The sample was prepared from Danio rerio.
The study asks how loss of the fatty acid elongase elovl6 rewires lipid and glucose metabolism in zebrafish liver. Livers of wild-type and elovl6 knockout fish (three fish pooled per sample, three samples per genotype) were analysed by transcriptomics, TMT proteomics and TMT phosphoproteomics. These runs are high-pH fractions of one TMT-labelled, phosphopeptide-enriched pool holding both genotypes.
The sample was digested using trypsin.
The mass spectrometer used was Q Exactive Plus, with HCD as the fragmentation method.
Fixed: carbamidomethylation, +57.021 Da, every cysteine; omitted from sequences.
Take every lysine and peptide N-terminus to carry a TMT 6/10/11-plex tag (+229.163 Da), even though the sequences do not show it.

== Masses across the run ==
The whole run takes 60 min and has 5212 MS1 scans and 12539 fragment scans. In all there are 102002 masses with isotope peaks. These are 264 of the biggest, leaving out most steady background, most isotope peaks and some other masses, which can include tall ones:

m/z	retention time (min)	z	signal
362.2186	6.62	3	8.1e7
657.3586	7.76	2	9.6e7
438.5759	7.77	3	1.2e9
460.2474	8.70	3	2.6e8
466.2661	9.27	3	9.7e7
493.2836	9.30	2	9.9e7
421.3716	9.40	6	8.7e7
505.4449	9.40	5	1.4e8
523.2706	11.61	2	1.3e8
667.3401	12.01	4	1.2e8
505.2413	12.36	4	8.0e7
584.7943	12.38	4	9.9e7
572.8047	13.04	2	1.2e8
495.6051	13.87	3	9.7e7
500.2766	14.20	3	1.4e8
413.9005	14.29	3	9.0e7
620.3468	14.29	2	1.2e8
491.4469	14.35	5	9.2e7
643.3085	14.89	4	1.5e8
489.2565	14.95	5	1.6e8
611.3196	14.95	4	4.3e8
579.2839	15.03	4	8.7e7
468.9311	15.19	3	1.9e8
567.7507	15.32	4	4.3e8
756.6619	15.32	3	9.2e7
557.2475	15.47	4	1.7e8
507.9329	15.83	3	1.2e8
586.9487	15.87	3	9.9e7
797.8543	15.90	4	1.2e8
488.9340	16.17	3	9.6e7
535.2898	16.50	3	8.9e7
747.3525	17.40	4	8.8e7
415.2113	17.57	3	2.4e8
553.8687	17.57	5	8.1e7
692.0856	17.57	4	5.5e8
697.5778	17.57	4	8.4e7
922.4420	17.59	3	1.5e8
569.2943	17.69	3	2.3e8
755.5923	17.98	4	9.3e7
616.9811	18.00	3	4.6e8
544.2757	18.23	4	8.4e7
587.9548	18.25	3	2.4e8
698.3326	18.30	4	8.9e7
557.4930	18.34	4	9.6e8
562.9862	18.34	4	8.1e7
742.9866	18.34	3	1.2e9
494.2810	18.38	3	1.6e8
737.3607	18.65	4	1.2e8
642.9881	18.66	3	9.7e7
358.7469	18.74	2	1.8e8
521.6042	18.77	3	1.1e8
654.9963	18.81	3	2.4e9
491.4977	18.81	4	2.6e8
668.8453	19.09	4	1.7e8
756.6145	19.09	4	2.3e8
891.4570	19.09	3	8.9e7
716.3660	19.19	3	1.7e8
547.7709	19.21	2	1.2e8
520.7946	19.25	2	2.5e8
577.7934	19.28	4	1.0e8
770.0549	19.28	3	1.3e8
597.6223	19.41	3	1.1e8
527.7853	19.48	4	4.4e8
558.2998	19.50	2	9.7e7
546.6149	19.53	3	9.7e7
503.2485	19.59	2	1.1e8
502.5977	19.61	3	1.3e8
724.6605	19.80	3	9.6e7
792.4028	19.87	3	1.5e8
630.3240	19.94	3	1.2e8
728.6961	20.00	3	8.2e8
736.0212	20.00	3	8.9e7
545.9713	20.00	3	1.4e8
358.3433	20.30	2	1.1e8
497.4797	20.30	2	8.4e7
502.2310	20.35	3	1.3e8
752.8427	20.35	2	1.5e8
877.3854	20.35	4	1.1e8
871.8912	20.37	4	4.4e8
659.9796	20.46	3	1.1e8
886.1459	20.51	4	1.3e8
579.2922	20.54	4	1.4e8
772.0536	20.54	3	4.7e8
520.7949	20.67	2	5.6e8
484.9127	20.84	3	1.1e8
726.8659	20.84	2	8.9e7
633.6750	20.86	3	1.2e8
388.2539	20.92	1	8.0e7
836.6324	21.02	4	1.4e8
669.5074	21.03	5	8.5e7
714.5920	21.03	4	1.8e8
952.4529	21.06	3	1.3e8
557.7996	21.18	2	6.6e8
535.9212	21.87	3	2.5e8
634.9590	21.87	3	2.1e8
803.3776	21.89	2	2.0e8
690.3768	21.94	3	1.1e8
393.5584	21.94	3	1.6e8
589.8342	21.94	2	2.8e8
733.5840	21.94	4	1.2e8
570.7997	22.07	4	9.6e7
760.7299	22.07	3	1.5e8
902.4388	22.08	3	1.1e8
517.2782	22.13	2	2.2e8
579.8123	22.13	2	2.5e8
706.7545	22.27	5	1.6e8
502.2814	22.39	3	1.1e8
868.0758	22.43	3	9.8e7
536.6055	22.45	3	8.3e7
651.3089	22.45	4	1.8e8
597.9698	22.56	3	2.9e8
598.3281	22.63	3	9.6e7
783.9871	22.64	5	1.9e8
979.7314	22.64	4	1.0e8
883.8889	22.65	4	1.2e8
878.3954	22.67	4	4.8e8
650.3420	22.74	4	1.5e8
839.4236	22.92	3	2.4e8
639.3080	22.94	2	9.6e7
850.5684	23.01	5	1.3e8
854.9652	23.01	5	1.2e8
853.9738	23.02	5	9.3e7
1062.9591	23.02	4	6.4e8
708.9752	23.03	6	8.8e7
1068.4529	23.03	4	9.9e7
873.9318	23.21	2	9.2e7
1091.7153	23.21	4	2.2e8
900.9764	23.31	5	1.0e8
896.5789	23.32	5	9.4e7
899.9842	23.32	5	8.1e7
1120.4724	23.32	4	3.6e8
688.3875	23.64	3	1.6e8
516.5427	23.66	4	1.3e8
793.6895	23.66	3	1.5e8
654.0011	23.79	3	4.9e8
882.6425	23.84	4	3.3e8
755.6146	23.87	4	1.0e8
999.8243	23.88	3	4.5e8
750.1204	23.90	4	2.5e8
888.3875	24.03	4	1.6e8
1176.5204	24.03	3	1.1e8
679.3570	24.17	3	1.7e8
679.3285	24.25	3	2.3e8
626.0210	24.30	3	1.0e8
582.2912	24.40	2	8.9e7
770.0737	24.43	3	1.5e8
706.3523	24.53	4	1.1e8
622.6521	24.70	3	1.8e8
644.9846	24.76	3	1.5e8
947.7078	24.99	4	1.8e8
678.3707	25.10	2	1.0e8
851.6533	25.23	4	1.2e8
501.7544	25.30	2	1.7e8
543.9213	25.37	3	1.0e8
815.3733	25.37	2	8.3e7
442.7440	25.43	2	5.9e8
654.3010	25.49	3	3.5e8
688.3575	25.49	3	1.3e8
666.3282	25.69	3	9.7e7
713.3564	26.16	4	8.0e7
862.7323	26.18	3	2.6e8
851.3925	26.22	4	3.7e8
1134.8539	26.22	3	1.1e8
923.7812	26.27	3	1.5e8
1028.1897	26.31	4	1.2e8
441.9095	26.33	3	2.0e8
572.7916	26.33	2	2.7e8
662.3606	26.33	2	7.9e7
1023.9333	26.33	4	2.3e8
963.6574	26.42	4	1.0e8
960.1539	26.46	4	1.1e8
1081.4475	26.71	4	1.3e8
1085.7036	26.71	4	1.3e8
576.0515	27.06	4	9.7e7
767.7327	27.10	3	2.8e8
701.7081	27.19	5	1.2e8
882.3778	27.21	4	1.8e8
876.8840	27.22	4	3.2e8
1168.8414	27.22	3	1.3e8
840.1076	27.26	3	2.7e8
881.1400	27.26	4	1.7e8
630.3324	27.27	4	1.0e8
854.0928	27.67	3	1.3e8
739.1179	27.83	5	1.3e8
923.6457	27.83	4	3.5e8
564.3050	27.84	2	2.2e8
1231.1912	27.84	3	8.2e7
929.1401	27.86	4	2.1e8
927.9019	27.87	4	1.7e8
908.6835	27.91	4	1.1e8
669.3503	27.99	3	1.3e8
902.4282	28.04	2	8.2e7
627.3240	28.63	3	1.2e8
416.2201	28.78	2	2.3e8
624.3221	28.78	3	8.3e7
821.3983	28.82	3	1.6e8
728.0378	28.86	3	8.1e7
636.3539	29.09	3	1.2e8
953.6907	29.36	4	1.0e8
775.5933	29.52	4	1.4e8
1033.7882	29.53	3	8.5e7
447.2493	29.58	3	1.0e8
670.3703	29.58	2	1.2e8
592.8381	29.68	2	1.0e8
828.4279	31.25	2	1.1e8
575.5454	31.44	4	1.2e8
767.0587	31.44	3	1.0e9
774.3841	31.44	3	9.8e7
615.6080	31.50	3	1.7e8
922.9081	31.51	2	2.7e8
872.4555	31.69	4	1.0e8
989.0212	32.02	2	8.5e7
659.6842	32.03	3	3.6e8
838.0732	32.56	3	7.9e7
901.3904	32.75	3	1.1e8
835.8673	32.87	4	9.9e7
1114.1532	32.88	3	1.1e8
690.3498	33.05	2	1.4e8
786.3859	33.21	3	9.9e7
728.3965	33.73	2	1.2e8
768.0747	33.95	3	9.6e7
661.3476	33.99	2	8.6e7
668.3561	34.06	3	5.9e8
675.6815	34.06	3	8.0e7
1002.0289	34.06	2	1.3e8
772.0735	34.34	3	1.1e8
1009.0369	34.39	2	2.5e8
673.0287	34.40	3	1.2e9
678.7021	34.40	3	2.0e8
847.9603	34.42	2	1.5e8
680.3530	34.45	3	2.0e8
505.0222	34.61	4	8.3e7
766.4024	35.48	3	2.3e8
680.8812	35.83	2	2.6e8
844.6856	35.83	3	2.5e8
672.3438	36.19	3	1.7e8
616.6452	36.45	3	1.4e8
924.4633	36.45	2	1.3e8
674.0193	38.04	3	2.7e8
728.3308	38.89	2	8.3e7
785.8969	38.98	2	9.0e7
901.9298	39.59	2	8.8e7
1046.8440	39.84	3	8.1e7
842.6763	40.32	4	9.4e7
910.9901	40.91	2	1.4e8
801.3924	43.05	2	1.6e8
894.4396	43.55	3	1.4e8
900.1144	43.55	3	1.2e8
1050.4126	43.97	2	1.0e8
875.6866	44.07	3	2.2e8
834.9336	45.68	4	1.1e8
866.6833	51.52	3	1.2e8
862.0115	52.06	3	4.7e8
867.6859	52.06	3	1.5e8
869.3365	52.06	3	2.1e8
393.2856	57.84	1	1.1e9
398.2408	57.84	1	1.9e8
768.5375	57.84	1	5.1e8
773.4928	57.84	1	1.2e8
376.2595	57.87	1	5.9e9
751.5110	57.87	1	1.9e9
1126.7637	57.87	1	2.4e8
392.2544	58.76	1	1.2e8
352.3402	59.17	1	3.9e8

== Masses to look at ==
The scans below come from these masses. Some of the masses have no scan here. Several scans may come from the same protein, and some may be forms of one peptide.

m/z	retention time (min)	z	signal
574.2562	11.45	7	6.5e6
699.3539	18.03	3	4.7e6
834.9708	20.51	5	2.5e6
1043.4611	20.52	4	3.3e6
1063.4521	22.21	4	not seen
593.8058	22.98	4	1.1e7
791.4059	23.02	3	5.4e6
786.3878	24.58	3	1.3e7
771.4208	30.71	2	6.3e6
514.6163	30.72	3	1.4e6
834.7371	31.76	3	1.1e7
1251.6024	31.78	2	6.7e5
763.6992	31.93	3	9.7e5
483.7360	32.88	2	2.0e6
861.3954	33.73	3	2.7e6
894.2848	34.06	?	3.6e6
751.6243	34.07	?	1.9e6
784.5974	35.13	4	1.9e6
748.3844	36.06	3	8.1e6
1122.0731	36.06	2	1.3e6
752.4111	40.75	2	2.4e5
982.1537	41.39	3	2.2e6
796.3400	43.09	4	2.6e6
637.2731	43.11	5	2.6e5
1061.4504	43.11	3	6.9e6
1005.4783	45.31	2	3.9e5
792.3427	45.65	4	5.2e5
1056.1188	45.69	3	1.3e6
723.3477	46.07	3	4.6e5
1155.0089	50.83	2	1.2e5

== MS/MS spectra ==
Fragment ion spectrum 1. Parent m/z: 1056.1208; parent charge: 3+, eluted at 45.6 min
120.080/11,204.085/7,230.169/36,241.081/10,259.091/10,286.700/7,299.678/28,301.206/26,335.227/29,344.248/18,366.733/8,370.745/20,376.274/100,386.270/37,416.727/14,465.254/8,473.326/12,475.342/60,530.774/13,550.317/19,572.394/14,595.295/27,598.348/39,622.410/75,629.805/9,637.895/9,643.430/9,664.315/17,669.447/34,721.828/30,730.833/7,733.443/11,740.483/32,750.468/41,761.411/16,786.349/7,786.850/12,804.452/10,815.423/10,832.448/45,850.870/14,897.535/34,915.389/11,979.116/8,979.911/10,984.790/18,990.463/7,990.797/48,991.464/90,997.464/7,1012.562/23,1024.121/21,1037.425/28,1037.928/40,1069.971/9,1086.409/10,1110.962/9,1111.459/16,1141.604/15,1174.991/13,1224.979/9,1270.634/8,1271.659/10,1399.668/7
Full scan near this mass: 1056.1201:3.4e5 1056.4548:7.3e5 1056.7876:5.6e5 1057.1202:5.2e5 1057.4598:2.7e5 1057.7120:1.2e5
Annotated peaks: y1+ at 376.27, y3+ at 622.41, y2+ at 475.34, b5+ at 832.45, y4+ at 750.47, b3+ at 598.35, b1+ at 386.27, tag ion at 230.17, y5+ at 897.54, b3++ at 299.68, b8++ at 595.30, y6+ at 1012.56, b4+ at 761.41, y7+ at 1141.60, b5++ at 416.73, b7++ at 530.77, immonium F at 120.08, y4-NH3+ at 733.44, a5+ at 804.45, EE-H2O internal at 241.08, EE internal at 259.09, b5-NH3+ at 815.42, b16-H3PO4++ at 1086.41, b9-H3PO4++ at 629.81, b6++ at 465.25
Top hit: RPDYAPMES[Phospho]S[Phospho]DEEEEDFQFVK
Estimated probability: 99%

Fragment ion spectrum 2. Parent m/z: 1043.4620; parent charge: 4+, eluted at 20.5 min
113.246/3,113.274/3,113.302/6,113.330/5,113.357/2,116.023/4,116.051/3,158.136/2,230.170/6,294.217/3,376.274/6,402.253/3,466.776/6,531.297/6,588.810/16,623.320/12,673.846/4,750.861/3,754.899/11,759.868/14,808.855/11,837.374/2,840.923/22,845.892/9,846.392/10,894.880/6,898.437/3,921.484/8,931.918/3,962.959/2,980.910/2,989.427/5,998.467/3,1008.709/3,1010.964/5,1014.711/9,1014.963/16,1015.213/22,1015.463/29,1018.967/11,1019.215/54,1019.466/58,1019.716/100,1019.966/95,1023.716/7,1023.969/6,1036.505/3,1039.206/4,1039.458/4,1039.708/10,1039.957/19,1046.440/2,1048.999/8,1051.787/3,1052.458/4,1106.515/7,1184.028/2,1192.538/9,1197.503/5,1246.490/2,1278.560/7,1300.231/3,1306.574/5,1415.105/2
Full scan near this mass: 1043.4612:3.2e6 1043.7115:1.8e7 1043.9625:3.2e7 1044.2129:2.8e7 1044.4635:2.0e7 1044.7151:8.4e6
Annotated peaks: y11++ at 840.92, b16-H3PO4++ at 1039.96, b6++ at 588.81, b10-H3PO4++ at 759.87, b7-H3PO4++ at 623.32, p-H3PO4++++ at 1018.97, y9++ at 754.90, b10++ at 808.86, b12-H3PO4++ iso1 at 846.39, p-NH3++++ iso2 at 1039.71, b12-H3PO4++ at 845.89, y6+ at 921.48, tag ion at 230.17, b5++ at 531.30, y1+ at 376.27, b12++ at 894.88, b4++ at 466.78, b15-H3PO4++ at 989.43, p-NH3++++ iso1 at 1039.46, b8-H3PO4++ at 673.85, p-NH3++++ at 1039.21, b14-H3PO4++ at 931.92, y7+ at 1036.51, b1++ at 294.22, b3++ at 402.25, b11++ at 837.37, b14++ at 980.91
Top hit: KSEEEDS[Phospho]TGDGDGDDTAENGDKDDNTSNEK
Estimated probability: 95%

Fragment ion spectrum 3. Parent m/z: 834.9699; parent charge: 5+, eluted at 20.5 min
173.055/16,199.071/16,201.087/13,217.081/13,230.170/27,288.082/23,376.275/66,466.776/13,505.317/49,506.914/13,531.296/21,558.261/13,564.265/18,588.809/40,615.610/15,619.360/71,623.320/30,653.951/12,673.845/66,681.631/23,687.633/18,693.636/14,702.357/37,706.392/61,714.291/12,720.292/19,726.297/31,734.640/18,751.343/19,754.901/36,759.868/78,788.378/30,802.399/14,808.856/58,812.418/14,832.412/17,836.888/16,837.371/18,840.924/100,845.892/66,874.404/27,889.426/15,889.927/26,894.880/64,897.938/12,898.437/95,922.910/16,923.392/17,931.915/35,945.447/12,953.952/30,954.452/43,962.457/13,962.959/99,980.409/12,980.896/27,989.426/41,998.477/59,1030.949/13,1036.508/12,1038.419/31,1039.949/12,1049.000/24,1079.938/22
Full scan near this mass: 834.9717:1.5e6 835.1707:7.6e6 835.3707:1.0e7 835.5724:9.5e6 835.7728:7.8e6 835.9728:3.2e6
The same neutral mass as scan 2, at another charge and at about the same time. The peaks in common include that scan's b10++, b11++, b12++, b14++, y1+, y7+, y9++ and y11++.
Annotated peaks: y11++ at 840.92, b10-H3PO4++ at 759.87, y3+ at 619.36, b8-H3PO4++ at 673.85, b12-H3PO4++ at 845.89, y1+ at 376.28, b12++ at 894.88, y4+ at 706.39, b10++ at 808.86, y2+ at 505.32, y13-NH3++ iso1 at 954.45, b15-H3PO4++ at 989.43, b6++ at 588.81, b9-H3PO4++ at 702.36, y9++ at 754.90, b14-H3PO4++ at 931.92, b15++ at 1038.42, y13-NH3++ at 953.95, b11-H3PO4++ at 788.38, b7-H3PO4++ at 623.32, b13-H3PO4++ at 874.40, b14++ at 980.90, tag ion at 230.17, y12-NH3++ iso1 at 889.93, DGD internal at 288.08, b16-H2O++ at 1079.94, b5++ at 531.30, b9++ at 751.34, b11++ at 837.37, y11-NH3++ at 832.41, b13++ at 923.39, SE-H2O internal at 199.07, GD internal at 173.06, y12-NH3++ at 889.43, y10++ at 812.42, b4++ at 466.78, SE internal at 217.08, AE internal at 201.09, b16-H3PO4++ at 1039.95, y7+ at 1036.51, y12++ at 897.94
Top hit: KSEEEDS[Phospho]TGDGDGDDTAENGDKDDNTSNEK
Estimated probability: 85%
Alternatives: KSEEEDST[Phospho]GDGDGDDTAENGDKDDNTSNEK, 5%
These differ only in where the modification sits.

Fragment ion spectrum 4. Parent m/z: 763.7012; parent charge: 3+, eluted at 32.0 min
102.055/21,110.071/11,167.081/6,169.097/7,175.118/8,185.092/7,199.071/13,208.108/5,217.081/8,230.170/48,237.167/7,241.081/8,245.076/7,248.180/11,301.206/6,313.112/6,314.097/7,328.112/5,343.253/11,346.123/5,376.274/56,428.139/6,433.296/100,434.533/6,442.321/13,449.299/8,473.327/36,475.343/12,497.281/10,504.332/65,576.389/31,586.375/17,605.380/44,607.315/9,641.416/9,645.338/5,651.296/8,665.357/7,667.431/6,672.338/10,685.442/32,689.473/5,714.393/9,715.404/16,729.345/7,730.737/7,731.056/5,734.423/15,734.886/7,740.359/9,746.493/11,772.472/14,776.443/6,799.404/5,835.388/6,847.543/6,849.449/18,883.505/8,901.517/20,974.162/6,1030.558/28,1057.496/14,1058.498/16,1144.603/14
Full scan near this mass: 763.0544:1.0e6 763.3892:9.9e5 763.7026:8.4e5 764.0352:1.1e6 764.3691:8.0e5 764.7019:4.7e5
Annotated peaks: y2+ at 433.30, y3+ at 504.33, y1+ at 376.27, tag ion at 230.17, y4+ at 605.38, b5+ at 685.44, b8+ at 1030.56, immonium E at 102.06, b7+ at 901.52, y6+ at 849.45, b4+ at 586.38, y5+ at 734.42, b6+ at 772.47, b9+ at 1144.60, SE-H2O internal at 199.07, b2+ at 442.32, b1+ at 343.25, SE internal at 217.08, b7-H2O+ at 883.51, ED internal at 245.08, b5-H2O+ at 667.43, SEE internal at 346.12, SEE-H2O internal at 328.11
Top hit: IVGSVSEENS[Phospho]EDETAGK
Estimated probability: 99%

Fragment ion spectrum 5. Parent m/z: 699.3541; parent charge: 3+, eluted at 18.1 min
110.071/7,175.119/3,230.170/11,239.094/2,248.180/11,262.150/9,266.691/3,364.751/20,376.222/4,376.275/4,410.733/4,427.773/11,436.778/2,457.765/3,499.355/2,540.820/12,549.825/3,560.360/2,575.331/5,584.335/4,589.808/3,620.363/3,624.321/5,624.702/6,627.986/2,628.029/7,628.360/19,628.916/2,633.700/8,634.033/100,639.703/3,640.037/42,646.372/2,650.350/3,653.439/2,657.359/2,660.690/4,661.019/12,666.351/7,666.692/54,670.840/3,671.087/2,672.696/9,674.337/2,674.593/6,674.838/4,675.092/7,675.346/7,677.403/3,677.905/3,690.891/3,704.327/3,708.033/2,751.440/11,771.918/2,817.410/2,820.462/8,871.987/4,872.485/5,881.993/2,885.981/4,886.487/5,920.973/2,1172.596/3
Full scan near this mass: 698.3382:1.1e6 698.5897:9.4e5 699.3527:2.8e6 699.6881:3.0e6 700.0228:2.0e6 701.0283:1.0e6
Annotated peaks: none made
Top hit: no confident match

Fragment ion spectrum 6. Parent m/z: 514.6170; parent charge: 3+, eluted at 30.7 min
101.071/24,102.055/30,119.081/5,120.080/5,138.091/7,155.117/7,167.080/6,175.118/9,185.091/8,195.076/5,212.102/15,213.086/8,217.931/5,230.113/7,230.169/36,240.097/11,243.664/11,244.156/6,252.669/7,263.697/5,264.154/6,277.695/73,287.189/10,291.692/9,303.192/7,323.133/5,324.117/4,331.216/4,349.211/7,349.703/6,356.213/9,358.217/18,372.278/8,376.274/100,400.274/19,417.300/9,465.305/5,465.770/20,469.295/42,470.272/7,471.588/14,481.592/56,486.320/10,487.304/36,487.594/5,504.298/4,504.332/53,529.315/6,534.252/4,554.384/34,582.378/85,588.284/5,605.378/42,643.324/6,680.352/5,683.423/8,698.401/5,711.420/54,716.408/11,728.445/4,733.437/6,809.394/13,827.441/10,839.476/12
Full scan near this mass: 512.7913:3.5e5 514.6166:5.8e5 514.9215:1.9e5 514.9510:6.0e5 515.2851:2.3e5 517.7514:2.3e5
Annotated peaks: y1+ at 376.27, b4-H3PO4+ at 582.38, b5-H3PO4+ at 711.42, y2+ at 504.33, b3-H3PO4+ at 469.30, y3+ at 605.38, y2-NH3+ at 487.30, tag ion at 230.17, immonium E at 102.06, immonium Q at 101.07, b2+ at 400.27, y4-H2O++ at 358.22, QT-H2O internal at 212.10, b5+ at 809.39, b6-H3PO4+ at 839.48, y4-NH3+ at 716.41, y2-H2O+ at 486.32, b1+ at 287.19, a2+ at 372.28, y2++ at 252.67, QT internal at 230.11, y3++ at 303.19, y2-NH3++ at 244.16, y4+ at 733.44, b4+ at 680.35
Top hit: GLS[Phospho]IEQTQK
Estimated probability: 99%

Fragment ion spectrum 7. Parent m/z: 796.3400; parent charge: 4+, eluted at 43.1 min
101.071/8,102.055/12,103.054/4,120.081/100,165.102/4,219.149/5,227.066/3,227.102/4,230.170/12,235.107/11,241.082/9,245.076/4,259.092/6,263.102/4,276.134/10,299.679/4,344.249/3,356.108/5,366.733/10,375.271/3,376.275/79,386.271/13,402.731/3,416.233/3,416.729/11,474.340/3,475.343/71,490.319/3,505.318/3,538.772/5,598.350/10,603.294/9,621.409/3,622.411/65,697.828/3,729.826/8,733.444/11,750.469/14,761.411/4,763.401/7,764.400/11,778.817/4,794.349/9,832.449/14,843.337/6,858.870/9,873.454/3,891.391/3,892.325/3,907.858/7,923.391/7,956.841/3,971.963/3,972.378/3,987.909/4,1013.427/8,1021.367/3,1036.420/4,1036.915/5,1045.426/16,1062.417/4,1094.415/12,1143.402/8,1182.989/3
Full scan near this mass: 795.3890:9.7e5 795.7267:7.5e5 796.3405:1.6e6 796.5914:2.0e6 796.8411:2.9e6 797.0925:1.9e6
Compared with scan 1, the neutral mass is about 15.99 Da heavier. Shared peaks include that scan's b3++, b4+, b5+, b5++, y1+, y2+, y3+ and y4+. Shifted by that mass, divided by the ion's charge: that scan's b7++ to 538.77, b8++ to 603.29.
Annotated peaks: immonium F at 120.08, y1+ at 376.28, y2+ at 475.34, y3+ at 622.41, b5+ at 832.45, y4+ at 750.47, b1+ at 386.27, tag ion at 230.17, immonium E at 102.06, b16-H3PO4++ at 1094.42, b5++ at 416.73, y4-NH3+ at 733.44, YA internal at 235.11, FQ internal at 276.13, b3+ at 598.35, b8++ at 603.29, EE-H2O internal at 241.08, immonium Q at 101.07, b16++ at 1143.40, b13-H3PO4++ at 907.86, EE internal at 259.09, b12-H3PO4++ at 843.34, b7++ at 538.77, b4+ at 761.41, DE internal at 245.08, DF internal at 263.10, b3++ at 299.68, b11-H3PO4++ at 778.82, b14-H3PO4++ at 972.38, b13++ at 956.84, b12++ at 892.33, DE-H2O internal at 227.07, b14++ at 1021.37
Top hit: RPDYAPM[Oxidation]ES[Phospho]S[Phospho]DEEEEDFQFVK
Estimated probability: 99%

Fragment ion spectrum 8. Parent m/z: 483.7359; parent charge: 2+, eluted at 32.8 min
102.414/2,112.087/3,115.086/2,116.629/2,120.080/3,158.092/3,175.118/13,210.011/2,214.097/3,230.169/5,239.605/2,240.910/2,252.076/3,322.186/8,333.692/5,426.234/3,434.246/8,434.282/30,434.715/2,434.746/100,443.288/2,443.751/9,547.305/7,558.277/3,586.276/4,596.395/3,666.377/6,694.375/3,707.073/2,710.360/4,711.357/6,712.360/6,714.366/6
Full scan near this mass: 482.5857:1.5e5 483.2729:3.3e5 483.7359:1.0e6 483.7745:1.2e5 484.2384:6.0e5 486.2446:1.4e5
Annotated peaks: none made
Top hit: unknown

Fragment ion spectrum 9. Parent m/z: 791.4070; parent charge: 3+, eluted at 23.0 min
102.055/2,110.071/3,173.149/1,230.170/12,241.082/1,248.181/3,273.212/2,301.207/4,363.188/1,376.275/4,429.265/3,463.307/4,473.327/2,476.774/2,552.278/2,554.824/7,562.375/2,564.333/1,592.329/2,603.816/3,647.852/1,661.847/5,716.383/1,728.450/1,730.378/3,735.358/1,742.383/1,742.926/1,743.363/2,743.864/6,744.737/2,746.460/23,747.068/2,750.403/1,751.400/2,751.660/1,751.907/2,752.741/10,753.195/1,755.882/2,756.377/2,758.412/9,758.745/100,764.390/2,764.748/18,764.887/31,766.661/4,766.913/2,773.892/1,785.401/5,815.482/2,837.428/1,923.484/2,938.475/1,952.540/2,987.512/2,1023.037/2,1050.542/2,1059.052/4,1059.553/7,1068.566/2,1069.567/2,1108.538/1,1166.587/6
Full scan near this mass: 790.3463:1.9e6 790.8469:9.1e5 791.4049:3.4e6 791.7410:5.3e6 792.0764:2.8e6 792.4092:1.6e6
Annotated peaks: p-H3PO4+++ at 758.75, b12-H3PO4++ at 764.89, y5+ at 746.46, tag ion at 230.17, y8-H3PO4++ at 554.82, b9+ at 1166.59, p-H2O+++ at 785.40, b10++ at 661.85, y2+ at 463.31, y1+ at 376.28, b1+ at 301.21, y8++ at 603.82, immonium H at 110.07, b11++ at 730.38, b2+ at 429.27, y6-H3PO4+ at 815.48, y16-H3PO4++ at 987.51, a1+ at 273.21, y7-H3PO4+ at 952.54, y3+ at 562.38, b3+ at 592.33, y15-H3PO4++ at 923.48, y7-H3PO4++ at 476.77, y5-H2O+ at 728.45, a3+ at 564.33, b6+ at 837.43, b7+ at 938.48
Top hit: AQYSSATLDRHS[Phospho]PSVSK
Estimated probability: 99%

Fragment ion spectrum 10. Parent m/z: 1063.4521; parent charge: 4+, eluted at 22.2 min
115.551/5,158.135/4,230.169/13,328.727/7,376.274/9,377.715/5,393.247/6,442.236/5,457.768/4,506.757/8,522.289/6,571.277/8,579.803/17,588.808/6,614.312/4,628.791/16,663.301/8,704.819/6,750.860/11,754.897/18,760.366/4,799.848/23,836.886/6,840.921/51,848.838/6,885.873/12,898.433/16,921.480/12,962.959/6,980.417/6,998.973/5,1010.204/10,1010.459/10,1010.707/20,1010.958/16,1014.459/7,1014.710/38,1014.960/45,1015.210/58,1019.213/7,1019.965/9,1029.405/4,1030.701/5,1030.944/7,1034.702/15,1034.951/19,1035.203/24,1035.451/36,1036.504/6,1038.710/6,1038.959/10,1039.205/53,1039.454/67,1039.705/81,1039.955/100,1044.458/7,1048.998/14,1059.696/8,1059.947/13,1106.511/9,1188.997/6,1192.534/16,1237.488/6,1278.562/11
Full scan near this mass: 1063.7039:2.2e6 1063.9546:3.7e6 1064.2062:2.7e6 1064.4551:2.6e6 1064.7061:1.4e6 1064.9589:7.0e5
Against scan 2, the neutral mass is about 79.96 Da heavier. The peaks in common include scan 2's y1+, y6+, y7+, y9++ and y11++. Moved by the same mass, divided by the ion's charge: scan 2's b3++ to 442.24, b4++ to 506.76, b5++ to 571.28, b6++ to 628.79, b10++ to 848.84.
Annotated peaks: y11++ at 840.92, b10-H3PO4++ at 799.85, y9++ at 754.90, b6-H3PO4++ at 579.80, b6++ at 628.79, tag ion at 230.17, b12-H3PO4++ at 885.87, y6+ at 921.48, p-H3PO4++++ at 1038.96, y1+ at 376.27, b7-H3PO4++ at 663.30, b5++ at 571.28, b4++ at 506.76, b2-H3PO4++ at 328.73, y7+ at 1036.50, b3-H3PO4++ at 393.25, b10++ at 848.84, b5-H3PO4++ at 522.29, b2++ at 377.72, b3++ at 442.24, b15-H3PO4++ at 1029.41, b4-H3PO4++ at 457.77
Top hit: KS[Phospho]EEEDS[Phospho]TGDGDGDDTAENGDKDDNTSNEK
Estimated probability: 85%
Alternatives: KS[Phospho]EEEDST[Phospho]GDGDGDDTAENGDKDDNTSNEK, 5%
These differ only in where the modification sits.

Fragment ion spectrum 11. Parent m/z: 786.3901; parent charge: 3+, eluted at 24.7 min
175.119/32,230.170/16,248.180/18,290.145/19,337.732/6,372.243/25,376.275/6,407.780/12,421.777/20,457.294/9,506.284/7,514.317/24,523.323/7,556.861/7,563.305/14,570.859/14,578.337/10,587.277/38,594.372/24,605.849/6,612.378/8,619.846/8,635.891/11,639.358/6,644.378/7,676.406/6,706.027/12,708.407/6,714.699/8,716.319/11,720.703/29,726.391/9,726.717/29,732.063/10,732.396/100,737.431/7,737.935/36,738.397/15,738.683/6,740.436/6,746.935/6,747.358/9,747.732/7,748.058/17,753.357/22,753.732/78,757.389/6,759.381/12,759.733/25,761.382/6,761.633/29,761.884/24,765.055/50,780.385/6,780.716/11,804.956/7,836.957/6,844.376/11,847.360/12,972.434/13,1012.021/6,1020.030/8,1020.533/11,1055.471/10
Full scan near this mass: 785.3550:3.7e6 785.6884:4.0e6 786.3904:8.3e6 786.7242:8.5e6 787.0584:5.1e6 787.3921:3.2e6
Annotated peaks: p-H3PO4+++ at 753.73, p-CH4SO+++ at 765.06, y5+ at 587.28, y1+ at 175.12, b3-H3PO4++ at 372.24, b6-H3PO4++ at 514.32, b4-H3PO4++ at 421.78, y2+ at 290.15, tag ion at 230.17, b6++ at 563.31, b7-H3PO4++ at 570.86, y8+ at 972.43, y7+ at 844.38, y6+ at 716.32, p-NH3+++ at 780.72, y9-CH4SO+ at 1055.47, b5-H3PO4++ at 457.29, b7++ at 619.85, b5++ at 506.28, b8-H3PO4++ at 644.38, b9++ at 757.39, p-H2O+++ at 780.39, b2++ at 337.73, b11-H3PO4++ at 836.96, b9-H3PO4++ at 708.41
Top hit: SKS[Phospho]VANLM[Oxidation]QQEPAEDR
Estimated probability: 80%
Alternatives: S[Phospho]KSVANLM[Oxidation]QQEPAEDR, 20%
These differ only in where the modification sits.

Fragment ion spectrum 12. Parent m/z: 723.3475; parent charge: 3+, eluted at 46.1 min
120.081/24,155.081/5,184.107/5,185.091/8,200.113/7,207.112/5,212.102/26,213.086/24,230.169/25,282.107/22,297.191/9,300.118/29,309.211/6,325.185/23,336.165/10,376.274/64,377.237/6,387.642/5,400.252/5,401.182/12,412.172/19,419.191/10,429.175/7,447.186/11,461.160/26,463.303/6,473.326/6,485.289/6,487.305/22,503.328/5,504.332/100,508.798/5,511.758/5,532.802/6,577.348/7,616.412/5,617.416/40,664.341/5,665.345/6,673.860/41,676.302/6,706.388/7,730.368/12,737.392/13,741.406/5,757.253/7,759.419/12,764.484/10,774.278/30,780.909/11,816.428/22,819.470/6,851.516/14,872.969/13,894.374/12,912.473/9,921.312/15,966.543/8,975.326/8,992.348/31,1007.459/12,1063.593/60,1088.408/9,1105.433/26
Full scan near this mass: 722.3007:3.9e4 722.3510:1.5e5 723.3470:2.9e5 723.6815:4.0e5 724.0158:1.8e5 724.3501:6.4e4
Annotated peaks: none made
Top hit: unidentified

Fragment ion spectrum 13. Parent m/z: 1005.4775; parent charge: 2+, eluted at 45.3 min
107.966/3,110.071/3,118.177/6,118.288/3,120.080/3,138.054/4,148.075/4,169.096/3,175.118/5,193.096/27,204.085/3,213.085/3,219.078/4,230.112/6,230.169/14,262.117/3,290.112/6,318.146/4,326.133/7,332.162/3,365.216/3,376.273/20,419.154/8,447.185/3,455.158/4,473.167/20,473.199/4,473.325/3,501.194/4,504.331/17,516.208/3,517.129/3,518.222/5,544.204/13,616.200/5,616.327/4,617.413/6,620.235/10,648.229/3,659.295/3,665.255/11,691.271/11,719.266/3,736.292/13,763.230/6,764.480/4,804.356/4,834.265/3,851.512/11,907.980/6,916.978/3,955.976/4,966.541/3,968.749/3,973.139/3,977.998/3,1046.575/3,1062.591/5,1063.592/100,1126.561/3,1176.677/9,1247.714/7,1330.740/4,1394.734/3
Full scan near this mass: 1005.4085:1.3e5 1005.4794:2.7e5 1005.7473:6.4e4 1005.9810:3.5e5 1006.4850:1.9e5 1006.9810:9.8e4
Annotated peaks: none made
Top hit: none found

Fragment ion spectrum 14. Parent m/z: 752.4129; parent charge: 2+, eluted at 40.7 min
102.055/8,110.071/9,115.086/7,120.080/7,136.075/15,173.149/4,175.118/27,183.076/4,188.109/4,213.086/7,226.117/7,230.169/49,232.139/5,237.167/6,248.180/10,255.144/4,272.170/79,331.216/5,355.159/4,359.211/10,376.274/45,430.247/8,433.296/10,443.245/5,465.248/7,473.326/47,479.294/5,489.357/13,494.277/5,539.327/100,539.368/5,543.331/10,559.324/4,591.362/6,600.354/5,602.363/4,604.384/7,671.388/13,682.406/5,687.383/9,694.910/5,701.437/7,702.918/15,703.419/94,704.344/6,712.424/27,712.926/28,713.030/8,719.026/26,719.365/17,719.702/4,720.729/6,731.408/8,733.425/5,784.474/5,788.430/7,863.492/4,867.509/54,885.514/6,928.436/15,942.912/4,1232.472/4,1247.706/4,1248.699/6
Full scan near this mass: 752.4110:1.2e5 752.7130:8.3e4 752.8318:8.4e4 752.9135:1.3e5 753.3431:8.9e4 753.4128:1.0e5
Annotated peaks: y5+ at 539.33, p-H3PO4++ at 703.42, b7-H3PO4+ at 867.51, tag ion at 230.17, y1+ at 175.12, b5+ at 671.39, b3+ at 543.33, b1+ at 359.21, b2+ at 430.25, immonium E at 102.06, b4+ at 600.35, y2+ at 232.14, b6+ at 784.47, a1+ at 331.22
Top hit: EALGALT[Phospho]PPLGR
Estimated probability: 99%

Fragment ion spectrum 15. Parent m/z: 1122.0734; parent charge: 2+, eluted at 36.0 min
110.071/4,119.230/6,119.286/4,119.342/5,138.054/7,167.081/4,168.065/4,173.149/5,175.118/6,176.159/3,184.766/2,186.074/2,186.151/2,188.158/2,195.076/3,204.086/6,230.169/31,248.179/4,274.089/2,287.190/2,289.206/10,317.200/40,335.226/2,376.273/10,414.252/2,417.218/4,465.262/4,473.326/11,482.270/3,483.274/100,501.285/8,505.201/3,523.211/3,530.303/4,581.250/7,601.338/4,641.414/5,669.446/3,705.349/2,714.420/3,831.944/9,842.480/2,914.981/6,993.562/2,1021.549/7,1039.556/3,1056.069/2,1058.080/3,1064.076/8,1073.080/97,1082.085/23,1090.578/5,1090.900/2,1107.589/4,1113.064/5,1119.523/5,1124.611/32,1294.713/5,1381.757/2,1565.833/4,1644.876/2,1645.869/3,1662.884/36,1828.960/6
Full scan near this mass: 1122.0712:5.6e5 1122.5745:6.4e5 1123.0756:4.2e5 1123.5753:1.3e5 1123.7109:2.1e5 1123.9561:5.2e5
Annotated peaks: b3-H3PO4+ at 483.27, p-H3PO4++ at 1073.08, b1+ at 317.20, y16+ at 1662.88, y10+ at 1124.61, tag ion at 230.17, a1+ at 289.21, y16++ at 831.94, b3+ at 581.25, b9-H3PO4+ at 1021.55, y18-H3PO4+ at 1828.96, y18-H3PO4++ at 914.98, y1+ at 175.12, b9+ at 1119.52, p-H2O++ at 1113.06, y12+ at 1294.71, y5+ at 601.34, y15+ at 1565.83, y10-NH3+ at 1107.59, y3+ at 417.22, y4+ at 530.30, y16-NH3+ at 1645.87, y6+ at 714.42, b2+ at 414.25, y16-H2O+ at 1644.88, y7+ at 842.48, y13+ at 1381.76
Top hit: SPS[Phospho]PPSSGIPGQQLALQNR
Estimated probability: 99%

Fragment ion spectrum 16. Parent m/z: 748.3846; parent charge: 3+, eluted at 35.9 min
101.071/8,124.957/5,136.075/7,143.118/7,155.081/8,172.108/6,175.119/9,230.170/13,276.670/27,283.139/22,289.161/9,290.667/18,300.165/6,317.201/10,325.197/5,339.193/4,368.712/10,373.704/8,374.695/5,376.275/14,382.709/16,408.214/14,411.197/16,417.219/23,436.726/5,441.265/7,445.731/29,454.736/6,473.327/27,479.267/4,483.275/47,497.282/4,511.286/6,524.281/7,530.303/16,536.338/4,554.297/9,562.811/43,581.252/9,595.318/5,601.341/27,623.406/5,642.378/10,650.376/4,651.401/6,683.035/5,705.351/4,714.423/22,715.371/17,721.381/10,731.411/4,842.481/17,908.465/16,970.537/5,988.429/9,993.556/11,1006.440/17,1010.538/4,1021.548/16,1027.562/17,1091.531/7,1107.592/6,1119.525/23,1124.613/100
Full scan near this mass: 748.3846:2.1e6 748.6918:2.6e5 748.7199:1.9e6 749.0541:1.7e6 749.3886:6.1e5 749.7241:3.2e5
The same neutral mass as scan 15, in a different charge state and at about the same time. The peaks in common include scan 15's b9+, y1+, y3+, y4+, y5+, y6+, y7+ and y10+.
Annotated peaks: y10+ at 1124.61, b3-H3PO4+ at 483.28, y10++ at 562.81, y5+ at 601.34, b9+ at 1119.53, y3+ at 417.22, y6+ at 714.42, PGQ internal at 283.14, y9+ at 1027.56, y7+ at 842.48, b8+ at 1006.44, y4+ at 530.30, PGQQ internal at 411.20, b9-H3PO4+ at 1021.55, b8-H3PO4+ at 908.47, tag ion at 230.17, b1+ at 317.20, b3+ at 581.25, y10-NH3++ at 554.30, b8-H2O+ at 988.43, y2+ at 289.16, y1+ at 175.12, PG internal at 155.08, immonium Q at 101.07, a9+ at 1091.53, PGQQL internal at 524.28, y10-NH3+ at 1107.59, y8+ at 970.54, PGQQLA internal at 595.32, y9-NH3+ at 1010.54
Top hit: SPS[Phospho]PPSSGIPGQQLALQNR
Estimated probability: 95%

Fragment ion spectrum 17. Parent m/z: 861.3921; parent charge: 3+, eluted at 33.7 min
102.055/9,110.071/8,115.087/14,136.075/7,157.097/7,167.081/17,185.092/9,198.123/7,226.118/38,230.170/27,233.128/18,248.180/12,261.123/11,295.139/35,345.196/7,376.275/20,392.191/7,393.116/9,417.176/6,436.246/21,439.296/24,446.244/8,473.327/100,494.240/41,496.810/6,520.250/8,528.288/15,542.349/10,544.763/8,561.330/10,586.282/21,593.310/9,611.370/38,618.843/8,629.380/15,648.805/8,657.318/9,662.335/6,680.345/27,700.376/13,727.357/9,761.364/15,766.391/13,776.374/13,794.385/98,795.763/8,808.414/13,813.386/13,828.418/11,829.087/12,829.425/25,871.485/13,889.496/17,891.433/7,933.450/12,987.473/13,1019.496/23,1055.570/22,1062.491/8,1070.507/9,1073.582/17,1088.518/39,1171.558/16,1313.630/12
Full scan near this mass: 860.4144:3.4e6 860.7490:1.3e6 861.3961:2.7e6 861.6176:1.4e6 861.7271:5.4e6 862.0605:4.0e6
Annotated peaks: y2+ at 473.33, b5+ at 794.39, y6++ at 494.24, b8-H3PO4+ at 1088.52, PQ internal at 226.12, b4+ at 680.35, tag ion at 230.17, b7+ at 1019.50, y8++ at 586.28, y1+ at 376.28, PY-CO internal at 233.13, PS-H2O internal at 167.08, y8-H3PO4+ at 1073.58, y6-H3PO4+ at 889.50, y8+ at 1171.56, y4-H3PO4+ at 629.38, a5+ at 766.39, b5-H2O+ at 776.37, y6+ at 987.47, b10-H3PO4+ at 1313.63, PY internal at 261.12, y3-H3PO4+ at 542.35, y17-H3PO4++ at 1070.51, PS internal at 185.09, b3+ at 593.31, PQS[Phospho] internal at 393.12, y4+ at 727.36, b2+ at 446.24, PQ-CO internal at 198.12, b1+ at 345.20, PS-CO internal at 157.10, immonium Y at 136.08, b6+ at 891.43, b4-H2O+ at 662.34
Top hit: DTFSNPQS[Phospho]PQPSPYSS[Phospho]PK
Estimated probability: 90%
Alternatives: DTFSNPQS[Phospho]PQPSPYS[Phospho]SPK, 10%
These differ only in where the modification sits.

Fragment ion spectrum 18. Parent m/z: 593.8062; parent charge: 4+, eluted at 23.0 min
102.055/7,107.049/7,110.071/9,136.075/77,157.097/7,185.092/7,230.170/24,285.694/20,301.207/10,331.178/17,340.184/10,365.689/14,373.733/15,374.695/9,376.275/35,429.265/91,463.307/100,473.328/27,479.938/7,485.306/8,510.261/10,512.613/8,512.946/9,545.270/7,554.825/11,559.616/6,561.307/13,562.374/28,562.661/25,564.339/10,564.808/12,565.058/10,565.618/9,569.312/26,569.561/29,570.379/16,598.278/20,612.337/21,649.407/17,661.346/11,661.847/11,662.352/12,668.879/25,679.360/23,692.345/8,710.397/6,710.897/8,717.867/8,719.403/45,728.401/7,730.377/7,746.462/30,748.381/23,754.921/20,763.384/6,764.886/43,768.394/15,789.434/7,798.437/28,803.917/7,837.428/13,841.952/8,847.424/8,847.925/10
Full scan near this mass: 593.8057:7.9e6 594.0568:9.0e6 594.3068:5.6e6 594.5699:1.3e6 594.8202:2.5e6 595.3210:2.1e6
Same neutral mass as scan 9, in a different charge state and at about the same time. The peaks in common include scan 9's b2+, b6+, b10++, b11++, y1+, y2+, y3+ and y5+.
Annotated peaks: y2+ at 463.31, b2+ at 429.27, immonium Y at 136.08, y11-H3PO4++ at 719.40, b12-H3PO4++ at 764.89, y1+ at 376.28, y5+ at 746.46, p-H3PO4++++ iso1 at 569.56, y3+ at 562.37, y13-H3PO4++ at 798.44, p-H3PO4++++ at 569.31, y10-H3PO4++ at 668.88, tag ion at 230.17, b4+ at 679.36, b5-H2O+ at 748.38, y9-H3PO4++ at 612.34, y12-H3PO4++ at 754.92, y4+ at 649.41, y11++ at 768.39, y5++ at 373.73, b6+ at 837.43, b10++ iso1 at 662.35, b10++ at 661.85, y8-H3PO4++ at 554.83, b4-H2O+ at 661.35, y13++ iso1 at 847.93, b1+ at 301.21, a3+ at 564.34, immonium H at 110.07, y10++ at 717.87, y13++ at 847.42, y14-H3PO4++ at 841.95, b11++ at 730.38, PS internal at 185.09, PS-CO internal at 157.10, y12++ at 803.92
Top hit: AQYSSATLDRHS[Phospho]PSVSK
Estimated probability: 99%

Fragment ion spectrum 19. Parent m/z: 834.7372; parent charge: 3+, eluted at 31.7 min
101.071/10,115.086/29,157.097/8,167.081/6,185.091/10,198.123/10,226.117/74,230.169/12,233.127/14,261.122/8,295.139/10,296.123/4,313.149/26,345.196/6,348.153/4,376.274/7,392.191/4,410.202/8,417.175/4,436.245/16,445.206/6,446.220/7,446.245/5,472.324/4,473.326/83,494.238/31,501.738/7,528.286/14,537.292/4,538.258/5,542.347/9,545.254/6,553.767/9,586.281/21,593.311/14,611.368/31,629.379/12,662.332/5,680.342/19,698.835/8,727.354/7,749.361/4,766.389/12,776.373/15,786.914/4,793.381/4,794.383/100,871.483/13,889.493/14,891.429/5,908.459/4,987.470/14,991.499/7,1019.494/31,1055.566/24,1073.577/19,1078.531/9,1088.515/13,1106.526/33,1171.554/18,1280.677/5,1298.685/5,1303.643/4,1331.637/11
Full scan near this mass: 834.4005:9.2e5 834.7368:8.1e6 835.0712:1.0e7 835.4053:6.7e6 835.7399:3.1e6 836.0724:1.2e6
Relative to scan 17, this peptide measures about 79.96 Da lighter. Shared peaks include scan 17's b7+, y1+, y2+, y4+, y6+, y6++, y8+ and y8++.
Annotated peaks: b5+ at 794.38, y2+ at 473.33, PQ internal at 226.12, b8+ at 1106.53, b7+ at 1019.49, y6++ at 494.24, PQS internal at 313.15, y8++ at 586.28, b4+ at 680.34, y8-H3PO4+ at 1073.58, y8+ at 1171.55, b5-H2O+ at 776.37, y6-H3PO4+ at 889.49, y6+ at 987.47, b3+ at 593.31, PY-CO internal at 233.13, b8-H2O+ at 1088.52, y4-H3PO4+ at 629.38, tag ion at 230.17, a5+ at 766.39, b10+ at 1331.64, PQS-H2O internal at 295.14, SP internal at 185.09, immonium Q at 101.07, PQ-CO internal at 198.12, a8+ at 1078.53, y3-H3PO4+ at 542.35, PQSP internal at 410.20, y10++ at 698.84, PY internal at 261.12, SP-CO internal at 157.10, a7+ at 991.50, y1+ at 376.27, y4+ at 727.35, SP-H2O internal at 167.08, b1+ at 345.20, PSPY internal at 445.21, b2+ at 446.25, b4-H2O+ at 662.33, PQSPQ internal at 538.26, b6+ at 891.43, y10-H3PO4+ at 1298.69, SPY internal at 348.15, y8-H3PO4++ at 537.29, a10+ at 1303.64
Top hit: DTFSNPQSPQPSPYSS[Phospho]PK
Estimated probability: 95%

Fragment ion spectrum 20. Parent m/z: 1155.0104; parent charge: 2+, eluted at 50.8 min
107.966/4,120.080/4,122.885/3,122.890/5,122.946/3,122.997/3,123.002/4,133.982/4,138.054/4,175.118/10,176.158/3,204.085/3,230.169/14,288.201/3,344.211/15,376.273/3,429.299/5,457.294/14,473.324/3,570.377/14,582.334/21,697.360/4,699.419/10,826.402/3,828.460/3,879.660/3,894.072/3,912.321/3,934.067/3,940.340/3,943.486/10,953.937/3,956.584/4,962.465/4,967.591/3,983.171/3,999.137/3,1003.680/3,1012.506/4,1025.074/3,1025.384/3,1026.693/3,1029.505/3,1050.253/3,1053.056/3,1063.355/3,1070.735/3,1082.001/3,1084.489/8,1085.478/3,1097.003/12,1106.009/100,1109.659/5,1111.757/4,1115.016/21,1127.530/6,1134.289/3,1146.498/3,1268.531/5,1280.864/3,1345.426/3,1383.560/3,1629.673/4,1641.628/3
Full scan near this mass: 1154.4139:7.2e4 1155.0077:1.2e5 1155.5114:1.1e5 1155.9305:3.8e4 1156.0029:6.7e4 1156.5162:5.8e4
Annotated peaks: p-H3PO4++ at 1106.01, y4+ at 582.33, b1+ at 344.21, tag ion at 230.17, b2+ at 457.29, b3+ at 570.38, y1+ at 175.12, b6+ at 943.49, b4+ at 699.42, y8+ at 1084.49, b8-H3PO4+ at 1127.53, y10-H3PO4+ at 1268.53, a2+ at 429.30, y5+ at 697.36, immonium F at 120.08, b7-H3PO4+ at 1012.51, b12-H3PO4+ at 1629.67, y13-H3PO4+ at 1641.63, y6+ at 826.40, y2+ at 288.20, y11-H3PO4+ at 1383.56, b5+ at 828.46
Top hit: NLLEEDS[Phospho]DEEEDFFLR
Estimated probability: 99%

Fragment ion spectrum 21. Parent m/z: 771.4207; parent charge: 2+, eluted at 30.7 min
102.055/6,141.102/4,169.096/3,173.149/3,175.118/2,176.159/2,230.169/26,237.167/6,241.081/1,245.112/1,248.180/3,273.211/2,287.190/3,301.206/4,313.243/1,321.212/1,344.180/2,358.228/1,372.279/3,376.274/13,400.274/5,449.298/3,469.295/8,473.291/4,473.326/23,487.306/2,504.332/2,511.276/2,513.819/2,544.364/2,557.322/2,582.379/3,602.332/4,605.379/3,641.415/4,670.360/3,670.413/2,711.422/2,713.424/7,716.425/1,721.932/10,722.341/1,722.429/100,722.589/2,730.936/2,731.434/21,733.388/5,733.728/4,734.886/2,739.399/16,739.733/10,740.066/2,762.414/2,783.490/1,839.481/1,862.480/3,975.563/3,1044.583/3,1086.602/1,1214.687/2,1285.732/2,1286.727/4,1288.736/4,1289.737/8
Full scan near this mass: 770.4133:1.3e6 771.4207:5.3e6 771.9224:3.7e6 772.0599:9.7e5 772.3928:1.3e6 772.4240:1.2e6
The same neutral mass as scan 6, at another charge and at about the same time. Recurring here: that scan's b1+, b2+, y1+, y2+ and y3+.
Annotated peaks: p-H3PO4++ at 722.43, tag ion at 230.17, y1+ at 376.27, b3-H3PO4+ at 469.30, immonium E at 102.06, b2+ at 400.27, y3+ at 605.38, y5+ at 862.48, b1+ at 287.19, y7-H3PO4+ at 1044.58, b4-H3PO4+ at 582.38, a2+ at 372.28, y6+ at 975.56, y2-NH3+ at 487.31, b5-H3PO4+ at 711.42, y2+ at 504.33, p-H2O++ at 762.41, b6-H3PO4+ at 839.48
Top hit: GLS[Phospho]IEQTQK
Estimated probability: 99%

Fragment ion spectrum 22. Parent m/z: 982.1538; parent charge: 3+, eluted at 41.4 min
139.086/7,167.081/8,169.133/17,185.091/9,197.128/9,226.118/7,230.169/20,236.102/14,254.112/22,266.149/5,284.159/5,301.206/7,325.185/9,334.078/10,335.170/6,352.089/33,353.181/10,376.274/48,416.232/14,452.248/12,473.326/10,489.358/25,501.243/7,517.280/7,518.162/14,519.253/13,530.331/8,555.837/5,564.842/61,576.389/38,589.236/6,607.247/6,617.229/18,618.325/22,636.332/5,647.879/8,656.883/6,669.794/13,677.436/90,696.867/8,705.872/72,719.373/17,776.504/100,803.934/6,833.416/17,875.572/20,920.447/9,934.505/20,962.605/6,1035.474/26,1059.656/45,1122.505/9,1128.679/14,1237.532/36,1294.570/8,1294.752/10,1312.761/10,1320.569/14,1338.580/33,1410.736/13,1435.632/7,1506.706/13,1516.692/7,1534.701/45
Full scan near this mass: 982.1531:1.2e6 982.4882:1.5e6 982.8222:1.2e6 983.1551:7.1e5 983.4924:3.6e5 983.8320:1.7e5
Annotated peaks: y5+ at 776.50, y4+ at 677.44, y11++ at 705.87, y9-H3PO4++ at 564.84, y1+ at 376.27, y8+ at 1059.66, b13+ at 1534.70, y3+ at 576.39, b10+ at 1237.53, PSS[Phospho] internal at 352.09, b11+ at 1338.58, b8+ at 1035.47, y2+ at 489.36, b4+ at 618.33, y6+ at 875.57, tag ion at 230.17, PV-CO internal at 169.13, b5+ at 719.37, b6+ at 833.42, b11-H2O+ at 1320.57, y9-H3PO4+ at 1128.68, b2+ at 416.23, y11+ at 1410.74, a13+ at 1506.71, y11-H3PO4+ at 1312.76, PSS[Phospho]-H2O internal at 334.08, b7+ at 920.45, PV internal at 197.13, PS internal at 185.09, b9+ at 1122.51, y8++ at 530.33, y11-H2O++ at 696.87, PS-H2O internal at 167.08, b13-H2O+ at 1516.69, b3+ at 517.28, b1+ at 301.21, b12+ at 1435.63, y11-H3PO4++ at 656.88, y7+ at 962.61, y13++ at 803.93, VPS internal at 284.16, VPS-H2O internal at 266.15
Top hit: ADTTTNSDSDTPVPSS[Phospho]PSVVTSLK
Estimated probability: 95%

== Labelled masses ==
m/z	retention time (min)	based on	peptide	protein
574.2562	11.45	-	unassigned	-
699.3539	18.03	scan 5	unassigned	-
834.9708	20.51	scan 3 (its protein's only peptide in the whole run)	KSEEEDS[Phospho]TGDGDGDDTAENGDKDDNTSNEK (site uncertain)	canx (rests on one peptide)
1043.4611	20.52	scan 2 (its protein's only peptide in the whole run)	KSEEEDS[Phospho]TGDGDGDDTAENGDKDDNTSNEK	canx (rests on one peptide)
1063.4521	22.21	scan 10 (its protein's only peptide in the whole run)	KS[Phospho]EEEDS[Phospho]TGDGDGDDTAENGDKDDNTSNEK (site uncertain)	canx (rests on one peptide)
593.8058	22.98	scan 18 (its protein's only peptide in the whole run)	AQYSSATLDRHS[Phospho]PSVSK	Caskin-2 isoform X1 (A0AC58J4A0) (rests on one peptide)
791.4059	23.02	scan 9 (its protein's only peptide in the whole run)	AQYSSATLDRHS[Phospho]PSVSK	Caskin-2 isoform X1 (A0AC58J4A0) (rests on one peptide)
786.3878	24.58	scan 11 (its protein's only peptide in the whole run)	SKS[Phospho]VANLM[Oxidation]QQEPAEDR (site uncertain)	baiap2l1b (rests on one peptide)
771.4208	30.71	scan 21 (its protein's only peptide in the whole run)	GLS[Phospho]IEQTQK	mtss1la (rests on one peptide)
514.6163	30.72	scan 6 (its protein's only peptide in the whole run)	GLS[Phospho]IEQTQK	mtss1la (rests on one peptide)
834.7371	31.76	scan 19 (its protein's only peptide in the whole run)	DTFSNPQSPQPSPYSS[Phospho]PK	nedd4l (rests on one peptide)
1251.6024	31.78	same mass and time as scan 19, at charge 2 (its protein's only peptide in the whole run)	DTFSNPQSPQPSPYSS[Phospho]PK	nedd4l (rests on one peptide)
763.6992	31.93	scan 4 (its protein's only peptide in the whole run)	IVGSVSEENS[Phospho]EDETAGK	acaca (rests on one peptide)
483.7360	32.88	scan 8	unassigned	-
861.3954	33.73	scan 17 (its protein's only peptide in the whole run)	DTFSNPQS[Phospho]PQPSPYSS[Phospho]PK (site uncertain)	nedd4l (rests on one peptide)
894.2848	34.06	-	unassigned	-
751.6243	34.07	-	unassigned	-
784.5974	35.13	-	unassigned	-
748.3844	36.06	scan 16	SPS[Phospho]PPSSGIPGQQLALQNR	ankrd24
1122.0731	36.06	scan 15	SPS[Phospho]PPSSGIPGQQLALQNR	ankrd24
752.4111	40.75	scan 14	EALGALT[Phospho]PPLGR	ankrd24
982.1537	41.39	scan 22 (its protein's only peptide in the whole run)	ADTTTNSDSDTPVPSS[Phospho]PSVVTSLK	zcchc8 (rests on one peptide)
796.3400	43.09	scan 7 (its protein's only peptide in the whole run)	RPDYAPM[Oxidation]ES[Phospho]S[Phospho]DEEEEDFQFVK	mfap1 (rests on one peptide)
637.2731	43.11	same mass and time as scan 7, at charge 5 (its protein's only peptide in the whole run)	RPDYAPM[Oxidation]ES[Phospho]S[Phospho]DEEEEDFQFVK	mfap1 (rests on one peptide)
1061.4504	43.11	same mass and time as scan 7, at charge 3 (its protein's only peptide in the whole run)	RPDYAPM[Oxidation]ES[Phospho]S[Phospho]DEEEEDFQFVK	mfap1 (rests on one peptide)
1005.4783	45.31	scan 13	unassigned	-
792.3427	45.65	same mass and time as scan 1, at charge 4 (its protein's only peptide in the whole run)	RPDYAPMES[Phospho]S[Phospho]DEEEEDFQFVK	mfap1 (rests on one peptide)
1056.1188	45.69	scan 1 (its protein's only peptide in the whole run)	RPDYAPMES[Phospho]S[Phospho]DEEEEDFQFVK	mfap1 (rests on one peptide)
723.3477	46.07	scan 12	unassigned	-
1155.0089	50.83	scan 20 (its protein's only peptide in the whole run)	NLLEEDS[Phospho]DEEEDFFLR	vamp4 (rests on one peptide)

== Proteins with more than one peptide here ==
- Scans 14, 15 and 16: 2 peptides of Uncharacterized protein ankrd24 isoform X1 (ankrd24, A0A8M9PSG1). These scans cover residues 1024-1054 of its 1108 residues.